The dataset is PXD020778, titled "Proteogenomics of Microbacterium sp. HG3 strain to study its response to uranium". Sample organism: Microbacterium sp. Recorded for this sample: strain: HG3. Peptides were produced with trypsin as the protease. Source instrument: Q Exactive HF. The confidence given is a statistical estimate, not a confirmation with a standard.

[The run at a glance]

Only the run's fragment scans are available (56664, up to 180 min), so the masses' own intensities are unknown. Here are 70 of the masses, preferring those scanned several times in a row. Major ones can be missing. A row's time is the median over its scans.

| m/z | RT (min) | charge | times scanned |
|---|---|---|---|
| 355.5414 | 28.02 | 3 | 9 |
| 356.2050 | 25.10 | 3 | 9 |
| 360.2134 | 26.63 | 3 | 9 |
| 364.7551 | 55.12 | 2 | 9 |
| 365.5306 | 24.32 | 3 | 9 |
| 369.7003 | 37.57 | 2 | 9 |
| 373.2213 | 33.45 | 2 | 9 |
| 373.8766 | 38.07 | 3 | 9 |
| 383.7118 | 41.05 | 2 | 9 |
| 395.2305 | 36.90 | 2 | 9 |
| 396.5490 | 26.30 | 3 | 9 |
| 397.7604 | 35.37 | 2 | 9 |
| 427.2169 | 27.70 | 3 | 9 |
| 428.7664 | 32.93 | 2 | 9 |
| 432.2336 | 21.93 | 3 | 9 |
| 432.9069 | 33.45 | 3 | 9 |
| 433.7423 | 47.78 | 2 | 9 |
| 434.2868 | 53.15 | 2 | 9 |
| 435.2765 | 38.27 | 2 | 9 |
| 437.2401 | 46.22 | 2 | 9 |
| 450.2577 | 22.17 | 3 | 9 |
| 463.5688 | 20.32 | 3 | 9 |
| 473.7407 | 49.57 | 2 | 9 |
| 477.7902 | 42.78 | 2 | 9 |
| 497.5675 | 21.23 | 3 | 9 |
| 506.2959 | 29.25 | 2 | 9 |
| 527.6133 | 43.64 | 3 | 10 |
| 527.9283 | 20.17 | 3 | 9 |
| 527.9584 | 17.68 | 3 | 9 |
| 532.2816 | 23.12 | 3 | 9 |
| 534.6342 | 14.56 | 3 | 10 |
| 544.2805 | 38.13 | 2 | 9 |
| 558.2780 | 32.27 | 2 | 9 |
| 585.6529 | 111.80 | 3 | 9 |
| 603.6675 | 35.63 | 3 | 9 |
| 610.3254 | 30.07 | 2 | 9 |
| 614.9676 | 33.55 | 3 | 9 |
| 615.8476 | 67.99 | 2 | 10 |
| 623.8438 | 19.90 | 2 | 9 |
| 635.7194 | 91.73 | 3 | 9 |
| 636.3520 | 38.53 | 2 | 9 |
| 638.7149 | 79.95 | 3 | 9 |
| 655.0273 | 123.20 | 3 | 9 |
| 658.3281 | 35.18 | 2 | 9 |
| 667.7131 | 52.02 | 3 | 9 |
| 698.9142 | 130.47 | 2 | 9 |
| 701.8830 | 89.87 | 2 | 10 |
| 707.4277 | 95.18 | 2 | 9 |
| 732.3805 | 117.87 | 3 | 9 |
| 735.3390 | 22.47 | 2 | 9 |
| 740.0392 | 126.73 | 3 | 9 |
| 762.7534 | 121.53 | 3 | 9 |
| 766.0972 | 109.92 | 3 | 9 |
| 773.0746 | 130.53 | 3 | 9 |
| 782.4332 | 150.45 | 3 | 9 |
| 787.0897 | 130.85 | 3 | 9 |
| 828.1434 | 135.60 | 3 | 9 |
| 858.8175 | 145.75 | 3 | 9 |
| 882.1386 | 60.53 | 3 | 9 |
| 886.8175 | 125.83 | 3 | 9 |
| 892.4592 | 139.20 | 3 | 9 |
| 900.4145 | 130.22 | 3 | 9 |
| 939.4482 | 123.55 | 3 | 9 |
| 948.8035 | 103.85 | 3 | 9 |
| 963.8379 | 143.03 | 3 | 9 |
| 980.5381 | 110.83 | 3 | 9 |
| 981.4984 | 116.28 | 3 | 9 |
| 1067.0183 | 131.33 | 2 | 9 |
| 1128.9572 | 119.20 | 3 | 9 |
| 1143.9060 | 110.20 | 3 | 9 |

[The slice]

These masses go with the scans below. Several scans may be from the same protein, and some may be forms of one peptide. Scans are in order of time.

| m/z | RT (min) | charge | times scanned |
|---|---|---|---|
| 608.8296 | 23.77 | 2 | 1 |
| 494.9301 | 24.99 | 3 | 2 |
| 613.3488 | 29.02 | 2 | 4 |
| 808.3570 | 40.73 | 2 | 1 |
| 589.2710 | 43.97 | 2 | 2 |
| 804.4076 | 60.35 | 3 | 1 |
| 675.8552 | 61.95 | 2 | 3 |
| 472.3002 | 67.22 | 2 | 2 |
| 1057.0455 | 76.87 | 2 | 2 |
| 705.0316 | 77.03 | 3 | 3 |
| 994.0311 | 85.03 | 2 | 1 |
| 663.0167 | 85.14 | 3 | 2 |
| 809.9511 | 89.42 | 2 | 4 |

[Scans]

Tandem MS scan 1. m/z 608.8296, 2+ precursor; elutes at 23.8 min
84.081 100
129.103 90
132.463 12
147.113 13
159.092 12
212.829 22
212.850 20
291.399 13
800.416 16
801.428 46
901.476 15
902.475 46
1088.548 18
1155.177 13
Peptide call: KGGATDPTTIQK (tentative)
Source protein: ABC transporter substrate-binding protein (NS220_02860, A0A147F082, Microbacterium testaceum), if the peptide is right
Marked peaks: 147.113 [y1]; 1088.548 [y11]; 129.103 [y1-H2O]; 84.081 [immonium K-NH3]

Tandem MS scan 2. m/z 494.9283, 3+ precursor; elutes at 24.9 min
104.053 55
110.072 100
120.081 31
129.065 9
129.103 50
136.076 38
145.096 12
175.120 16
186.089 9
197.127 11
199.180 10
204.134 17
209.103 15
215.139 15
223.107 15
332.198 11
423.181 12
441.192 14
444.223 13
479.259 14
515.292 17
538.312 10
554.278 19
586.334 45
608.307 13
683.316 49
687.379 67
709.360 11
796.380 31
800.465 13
Peptide call: HAMTLELTADRPK (firm)
Marked peaks: 515.292 [y4]; 586.334 [y5]; 687.379 [y6]; 800.465 [y7]; 209.103 [b2]; 441.192 [b4]; 554.278 [b5]; 683.316 [b6]; 129.103 [y1-H2O]; 423.181 [b4-H2O]; 197.127 [internal-TL-H2O]; 215.139 [internal-TL]; 444.223 [internal-TADR]; 104.053 [immonium M]; 110.072 [immonium H]

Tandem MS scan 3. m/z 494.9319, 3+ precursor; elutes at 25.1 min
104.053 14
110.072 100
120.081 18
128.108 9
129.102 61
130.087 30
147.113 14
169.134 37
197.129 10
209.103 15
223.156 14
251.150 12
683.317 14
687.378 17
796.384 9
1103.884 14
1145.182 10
The same precursor as scan 2 and at about the same time. The peaks in common include that scan's b2, b6 and y6.
Peptide call: HAMTLELTADRPK (good)
Marked peaks: 147.113 [y1]; 687.378 [y6]; 209.103 [b2]; 683.317 [b6]; 129.102 [y1-H2O]; 130.087 [y1-NH3]; 104.053 [immonium M]; 110.072 [immonium H]

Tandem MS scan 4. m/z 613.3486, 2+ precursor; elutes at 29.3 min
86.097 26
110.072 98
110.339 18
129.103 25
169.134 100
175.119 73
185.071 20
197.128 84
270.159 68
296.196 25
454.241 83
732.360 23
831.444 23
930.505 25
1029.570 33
Peptide call: PVVVVATNEAAR (good)
Marked peaks: 175.119 [y1]; 732.360 [y7]; 831.444 [y8]; 930.505 [y9]; 1029.570 [y10]; 197.128 [b2]; 296.196 [b3]; 169.134 [a2]

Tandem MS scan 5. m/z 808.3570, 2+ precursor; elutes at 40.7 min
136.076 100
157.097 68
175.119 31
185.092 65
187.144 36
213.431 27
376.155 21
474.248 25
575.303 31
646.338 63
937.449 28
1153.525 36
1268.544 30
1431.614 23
Peptide call: SPYDSEQYATPAMR (firm)
Source protein: Rubrerythrin family protein (F6W70_08100, A0AAD4A076, Microbacterium maritypicum)
Marked peaks: 175.119 [y1]; 474.248 [y4]; 575.303 [y5]; 646.338 [y6]; 937.449 [y8]; 1153.525 [y10]; 1268.544 [y11]; 1431.614 [y12]; 185.092 [b2]; 157.097 [a2]; 136.076 [immonium Y]

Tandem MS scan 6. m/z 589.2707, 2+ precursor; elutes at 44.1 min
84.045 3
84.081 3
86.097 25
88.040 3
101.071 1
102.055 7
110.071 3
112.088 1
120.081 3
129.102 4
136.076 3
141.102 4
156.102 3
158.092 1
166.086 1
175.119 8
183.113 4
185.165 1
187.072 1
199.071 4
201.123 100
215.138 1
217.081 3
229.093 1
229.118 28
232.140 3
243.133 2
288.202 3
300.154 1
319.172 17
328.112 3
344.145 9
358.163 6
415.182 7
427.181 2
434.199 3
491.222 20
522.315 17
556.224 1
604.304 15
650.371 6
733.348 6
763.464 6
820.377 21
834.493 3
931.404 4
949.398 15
Peptide call: DIESELGDSGR (firm)
Marked peaks: 175.119 [y1]; 232.140 [y2]; 319.172 [y3]; 434.199 [y4]; 491.222 [y5]; 604.304 [y6]; 733.348 [y7]; 820.377 [y8]; 229.118 [b2]; 358.163 [b3]; 158.092 [y1-NH3]; 931.404 [y9-H2O]; 427.181 [b4-H2O]; 556.224 [b5-H2O]; 88.040 [a1]; 201.123 [a2]; 199.071 [internal-ES-H2O]; 215.138 [internal-IE-CO]; 217.081 [internal-ES]; 243.133 [internal-IE]; 300.154 [internal-ELG]; 415.182 [internal-ELGD]; 84.045 [immonium E-H2O]; 86.097 [immonium L/I]; 102.055 [immonium E]; 112.088 [immonium R-NH3]

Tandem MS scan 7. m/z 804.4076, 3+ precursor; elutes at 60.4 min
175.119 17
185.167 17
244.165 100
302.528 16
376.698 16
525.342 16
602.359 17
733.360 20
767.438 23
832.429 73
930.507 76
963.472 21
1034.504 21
Peptide call: RENAYVVMASSSSVYGANPALPK (good)
Marked peaks: 244.165 [y2]; 525.342 [y5]; 767.438 [y8]; 930.507 [y9]; 733.360 [b6]; 832.429 [b7]; 963.472 [b8]; 1034.504 [b9]

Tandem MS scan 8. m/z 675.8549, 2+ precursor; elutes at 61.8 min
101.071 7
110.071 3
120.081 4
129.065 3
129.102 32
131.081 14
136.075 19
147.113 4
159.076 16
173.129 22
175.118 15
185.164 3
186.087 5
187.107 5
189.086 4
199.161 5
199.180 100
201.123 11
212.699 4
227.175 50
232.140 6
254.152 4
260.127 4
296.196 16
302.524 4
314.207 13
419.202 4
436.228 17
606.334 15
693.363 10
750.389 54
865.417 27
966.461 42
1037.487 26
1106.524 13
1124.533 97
Peptide call: LLSQPSASSWFK (good)
Marked peaks: 147.113 [y1]; 1037.487 [y9]; 1124.533 [y10]; 227.175 [b2]; 314.207 [b3]; 129.102 [y1-H2O]; 1106.524 [y10-H2O]; 296.196 [b3-H2O]; 199.180 [a2]; 131.081 [internal-SA-CO]; 159.076 [internal-SA]; 173.129 [internal-LS-CO]; 201.123 [internal-LS]; 101.071 [immonium Q]; 120.081 [immonium F]

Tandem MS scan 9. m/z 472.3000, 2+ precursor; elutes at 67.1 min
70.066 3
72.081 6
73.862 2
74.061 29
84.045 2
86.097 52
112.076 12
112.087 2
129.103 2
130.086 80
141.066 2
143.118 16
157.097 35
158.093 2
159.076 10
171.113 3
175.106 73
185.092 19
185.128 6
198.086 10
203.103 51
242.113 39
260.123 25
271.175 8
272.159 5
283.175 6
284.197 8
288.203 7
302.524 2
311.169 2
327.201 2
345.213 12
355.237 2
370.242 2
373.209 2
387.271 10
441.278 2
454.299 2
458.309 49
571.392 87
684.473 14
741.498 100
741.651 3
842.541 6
Peptide call: TTGILAVLR (firm)
Source protein: Bifunctional 4-hydroxy-2-oxoglutarate aldolase/2-dehydro-3-deoxy-phosphogluconate aldolase (F6W70_01425, A0AAD3X324, Microbacterium maritypicum)
Marked peaks: 288.203 [y2]; 387.271 [y3]; 458.309 [y4]; 571.392 [y5]; 684.473 [y6]; 741.498 [y7]; 842.541 [y8]; 203.103 [b2]; 260.123 [b3]; 373.209 [b4]; 158.093 [y1-NH3]; 271.175 [y2-NH3]; 370.242 [y3-NH3]; 441.278 [y4-NH3]; 185.092 [b2-H2O]; 242.113 [b3-H2O]; 74.061 [a1]; 175.106 [a2]; 345.213 [a4]; 141.066 [internal-TG-H2O]; 143.118 [internal-GI-CO]; 159.076 [internal-TG]; 171.113 [internal-GI]; 185.128 [internal-LA]; 272.159 [internal-TGI]; 284.197 [internal-GIL]; 355.237 [internal-GILA]; 72.081 [immonium V]; 86.097 [immonium L/I]; 112.087 [immonium R-NH3]

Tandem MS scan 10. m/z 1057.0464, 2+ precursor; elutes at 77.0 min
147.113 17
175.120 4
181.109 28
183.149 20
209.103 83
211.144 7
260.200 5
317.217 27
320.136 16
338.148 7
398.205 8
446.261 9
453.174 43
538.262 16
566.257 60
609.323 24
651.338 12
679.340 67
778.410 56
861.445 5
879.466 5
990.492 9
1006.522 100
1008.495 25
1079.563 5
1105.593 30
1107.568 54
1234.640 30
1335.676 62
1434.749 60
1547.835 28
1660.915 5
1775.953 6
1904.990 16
Peptide call: HAEDLLVTEVPSNVYEGLK (firm)
Marked peaks: 147.113 [y1]; 260.200 [y2]; 317.217 [y3]; 446.261 [y4]; 609.323 [y5]; 1006.522 [y9]; 1105.593 [y10]; 1234.640 [y11]; 1335.676 [y12]; 1434.749 [y13]; 1547.835 [y14]; 1660.915 [y15]; 1775.953 [y16]; 1904.990 [y17]; 209.103 [b2]; 338.148 [b3]; 453.174 [b4]; 566.257 [b5]; 679.340 [b6]; 778.410 [b7]; 879.466 [b8]; 1008.495 [b9]; 1107.568 [b10]; 320.136 [b3-H2O]; 861.445 [b8-H2O]; 990.492 [b9-H2O]; 181.109 [a2]; 538.262 [a5]; 398.205 [internal-VPSN]

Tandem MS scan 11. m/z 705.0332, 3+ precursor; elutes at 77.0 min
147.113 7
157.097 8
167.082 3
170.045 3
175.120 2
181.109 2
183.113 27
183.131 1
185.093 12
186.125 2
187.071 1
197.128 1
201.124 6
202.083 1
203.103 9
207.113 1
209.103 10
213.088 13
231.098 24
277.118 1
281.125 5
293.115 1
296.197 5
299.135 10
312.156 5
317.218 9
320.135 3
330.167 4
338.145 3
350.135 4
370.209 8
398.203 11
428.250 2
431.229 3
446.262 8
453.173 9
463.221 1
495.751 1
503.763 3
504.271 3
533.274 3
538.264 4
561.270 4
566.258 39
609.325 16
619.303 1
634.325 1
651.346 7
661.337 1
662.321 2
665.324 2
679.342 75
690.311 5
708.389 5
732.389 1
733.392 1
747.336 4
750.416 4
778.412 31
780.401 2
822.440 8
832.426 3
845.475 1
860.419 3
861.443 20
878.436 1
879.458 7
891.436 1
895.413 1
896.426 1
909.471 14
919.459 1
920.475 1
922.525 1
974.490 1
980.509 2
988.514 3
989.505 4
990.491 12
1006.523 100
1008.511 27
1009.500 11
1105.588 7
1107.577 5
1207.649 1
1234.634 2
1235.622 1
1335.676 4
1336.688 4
The same neutral mass as scan 10, in a different charge state and at about the same time. Recurring here: scan 10's y1, y3, y4, y5, y9, y10, y11 and y12.
Peptide call: HAEDLLVTEVPSNVYEGLK (firm)
Marked peaks: 147.113 [y1]; 317.218 [y3]; 446.262 [y4]; 609.325 [y5]; 708.389 [y6]; 822.440 [y7]; 909.471 [y8]; 1006.523 [y9]; 503.763 [y9++]; 1105.588 [y10]; 1234.634 [y11]; 1335.676 [y12]; 988.514 [y18++]; 209.103 [b2]; 338.145 [b3]; 453.173 [b4]; 566.258 [b5]; 679.342 [b6]; 778.412 [b7]; 879.458 [b8]; 1008.511 [b9]; 1107.577 [b10]; 428.250 [y4-H2O]; 989.505 [y9-NH3]; 320.135 [b3-H2O]; 661.337 [b6-H2O]; 861.443 [b8-H2O]; 431.229 [b8-H2O++]; 990.491 [b9-H2O]; 495.751 [b9-H2O++]; 181.109 [a2]; 538.264 [a5]; 651.346 [a6]; 750.416 [a7]; 980.509 [a9]; 157.097 [internal-PS-CO]; 167.082 [internal-PS-H2O]; 183.113 [internal-VT-H2O]; 185.093 [internal-PS]; 187.071 [internal-EG]; 197.128 [internal-VP]; 201.124 [internal-VT]; 202.083 [internal-SN]; 203.103 [internal-TE-CO]; 213.088 [internal-TE-H2O]; 231.098 [internal-TE]; 281.125 [internal-PSN-H2O]; 293.115 [internal-YE]; 299.135 [internal-PSN]; 312.156 [internal-VTE-H2O]; 330.167 [internal-VTE]; 350.135 [internal-YEG]; 398.203 [internal-VPSN]; 463.221 [internal-YEGL]; 561.270 [internal-PSNVY]; 690.311 [internal-PSNVYE]; 1336.688 [y12 isotope]

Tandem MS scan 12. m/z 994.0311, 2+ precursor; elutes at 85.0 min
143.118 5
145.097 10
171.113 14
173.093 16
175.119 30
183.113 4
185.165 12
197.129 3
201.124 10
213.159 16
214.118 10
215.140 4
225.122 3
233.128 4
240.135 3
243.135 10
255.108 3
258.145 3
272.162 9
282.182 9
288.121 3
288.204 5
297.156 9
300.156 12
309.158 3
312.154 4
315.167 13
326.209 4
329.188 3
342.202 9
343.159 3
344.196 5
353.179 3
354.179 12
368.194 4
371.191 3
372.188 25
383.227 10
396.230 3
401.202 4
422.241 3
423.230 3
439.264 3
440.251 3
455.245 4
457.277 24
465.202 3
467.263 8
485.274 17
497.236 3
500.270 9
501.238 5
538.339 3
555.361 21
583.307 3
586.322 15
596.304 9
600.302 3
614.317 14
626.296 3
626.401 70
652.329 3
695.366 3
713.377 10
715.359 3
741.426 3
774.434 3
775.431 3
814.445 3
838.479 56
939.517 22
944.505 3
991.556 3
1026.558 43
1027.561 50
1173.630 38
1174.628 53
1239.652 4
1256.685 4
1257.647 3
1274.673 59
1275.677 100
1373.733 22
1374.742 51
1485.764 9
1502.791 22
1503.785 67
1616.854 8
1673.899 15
Peptide call: GGVTGIEVTFSTPDAPAVIR (firm)
Source protein: Bifunctional 4-hydroxy-2-oxoglutarate aldolase/2-dehydro-3-deoxy-phosphogluconate aldolase (F6W70_01425, A0AAD3X324, Microbacterium maritypicum)
Marked peaks: 175.119 [y1]; 288.204 [y2]; 555.361 [y5]; 626.401 [y6]; 741.426 [y7]; 838.479 [y8]; 939.517 [y9]; 1026.558 [y10]; 1173.630 [y11]; 1274.673 [y12]; 1373.733 [y13]; 1502.791 [y14]; 214.118 [b3]; 315.167 [b4]; 372.188 [b5]; 485.274 [b6]; 614.317 [b7]; 713.377 [b8]; 538.339 [y5-NH3]; 1257.647 [y12-NH3]; 1485.764 [y14-NH3]; 297.156 [b4-H2O]; 354.179 [b5-H2O]; 467.263 [b6-H2O]; 596.304 [b7-H2O]; 695.366 [b8-H2O]; 344.196 [a5]; 457.277 [a6]; 586.322 [a7]; 143.118 [internal-GI-CO]; 171.113 [internal-GI]; 183.113 [internal-VT-H2O]; 185.165 [internal-VI-CO]; 201.124 [internal-VT]; 213.159 [internal-VI]; 215.140 [internal-IE-CO]; 225.122 [internal-IE-H2O]; 240.135 [internal-APA]; 243.135 [internal-IE]; 258.145 [internal-GVT]; 272.162 [internal-TGI]; 300.156 [internal-GIE]; 342.202 [internal-IEV]; 401.202 [internal-TGIE]; 1027.561 [y10 isotope]; 1174.628 [y11 isotope]

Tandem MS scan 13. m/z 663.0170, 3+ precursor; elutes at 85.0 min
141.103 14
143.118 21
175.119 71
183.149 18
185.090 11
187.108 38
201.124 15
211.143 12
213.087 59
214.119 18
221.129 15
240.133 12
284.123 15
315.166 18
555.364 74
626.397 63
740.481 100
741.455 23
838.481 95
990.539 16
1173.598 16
The same neutral mass as scan 12, in a different charge state and at about the same time. Recurring here: that scan's b3, b4, y1, y5, y6 and y8.
Peptide call: GGVTGIEVTFSTPDAPAVIR (good)
Source protein: Bifunctional 4-hydroxy-2-oxoglutarate aldolase/2-dehydro-3-deoxy-phosphogluconate aldolase (F6W70_01425, A0AAD3X324, Microbacterium maritypicum)
Marked peaks: 175.119 [y1]; 555.364 [y5]; 626.397 [y6]; 838.481 [y8]; 214.119 [b3]; 315.166 [b4]; 185.090 [internal-PD-CO]; 201.124 [internal-VT]; 213.087 [internal-PD]; 240.133 [internal-APA]; 284.123 [internal-PDA]

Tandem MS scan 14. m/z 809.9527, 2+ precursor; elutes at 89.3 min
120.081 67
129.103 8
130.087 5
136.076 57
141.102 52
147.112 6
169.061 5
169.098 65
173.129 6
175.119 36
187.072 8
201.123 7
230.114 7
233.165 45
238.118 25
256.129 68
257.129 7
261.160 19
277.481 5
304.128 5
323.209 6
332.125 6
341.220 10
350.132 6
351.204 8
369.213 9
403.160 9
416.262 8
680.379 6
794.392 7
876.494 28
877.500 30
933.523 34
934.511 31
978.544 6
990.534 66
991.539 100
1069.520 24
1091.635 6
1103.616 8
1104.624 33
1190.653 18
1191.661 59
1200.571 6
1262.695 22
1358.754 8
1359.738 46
Peptide call: IFPASLGGPSYLGALR (firm)
Source protein: Bifunctional 4-hydroxy-2-oxoglutarate aldolase/2-dehydro-3-deoxy-phosphogluconate aldolase (F6W70_01425, A0AAD3X324, Microbacterium maritypicum)
Marked peaks: 175.119 [y1]; 416.262 [y4]; 876.494 [y8]; 933.523 [y9]; 990.534 [y10]; 1103.616 [y11]; 1190.653 [y12]; 1358.754 [y14]; 261.160 [b2]; 233.165 [a2]; 238.118 [internal-PAS-H2O]; 256.129 [internal-PAS]; 369.213 [internal-PASL]; 120.081 [immonium F]; 136.076 [immonium Y]; 877.500 [y8 isotope]

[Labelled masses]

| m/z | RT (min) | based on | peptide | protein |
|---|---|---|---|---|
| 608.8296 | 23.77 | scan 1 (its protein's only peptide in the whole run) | KGGATDPTTIQK (uncertain) | ABC transporter substrate-binding protein (A0A147F082), if the peptide is right (rests on one peptide) |
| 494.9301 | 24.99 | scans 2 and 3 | HAMTLELTADRPK | - |
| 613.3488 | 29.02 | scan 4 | PVVVVATNEAAR | - |
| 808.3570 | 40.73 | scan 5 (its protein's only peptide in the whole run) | SPYDSEQYATPAMR | Rubrerythrin family protein (A0AAD4A076) (rests on one peptide) |
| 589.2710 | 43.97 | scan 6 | DIESELGDSGR | - |
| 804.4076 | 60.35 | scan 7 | RENAYVVMASSSSVYGANPALPK | - |
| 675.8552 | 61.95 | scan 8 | LLSQPSASSWFK | - |
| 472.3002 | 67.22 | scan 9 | TTGILAVLR | Bifunctional 4-hydroxy-2-oxoglutarate aldolase/2-dehydro-3-deoxy-phosphogluconate aldolase (A0AAD3X324) |
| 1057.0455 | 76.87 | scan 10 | HAEDLLVTEVPSNVYEGLK | - |
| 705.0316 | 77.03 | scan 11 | HAEDLLVTEVPSNVYEGLK | - |
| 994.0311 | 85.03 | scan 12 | GGVTGIEVTFSTPDAPAVIR | Bifunctional 4-hydroxy-2-oxoglutarate aldolase/2-dehydro-3-deoxy-phosphogluconate aldolase (A0AAD3X324) |
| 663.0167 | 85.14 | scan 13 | GGVTGIEVTFSTPDAPAVIR | Bifunctional 4-hydroxy-2-oxoglutarate aldolase/2-dehydro-3-deoxy-phosphogluconate aldolase (A0AAD3X324) |
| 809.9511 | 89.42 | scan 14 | IFPASLGGPSYLGALR | Bifunctional 4-hydroxy-2-oxoglutarate aldolase/2-dehydro-3-deoxy-phosphogluconate aldolase (A0AAD3X324) |

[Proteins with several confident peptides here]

- Scans 9, 12, 13 and 14: 3 peptides of Bifunctional 4-hydroxy-2-oxoglutarate aldolase/2-dehydro-3-deoxy-phosphogluconate aldolase (F6W70_01425, A0AAD3X324, Microbacterium maritypicum). These scans cover residues 10-18, 35-54 and 131-146 of its 212 residues.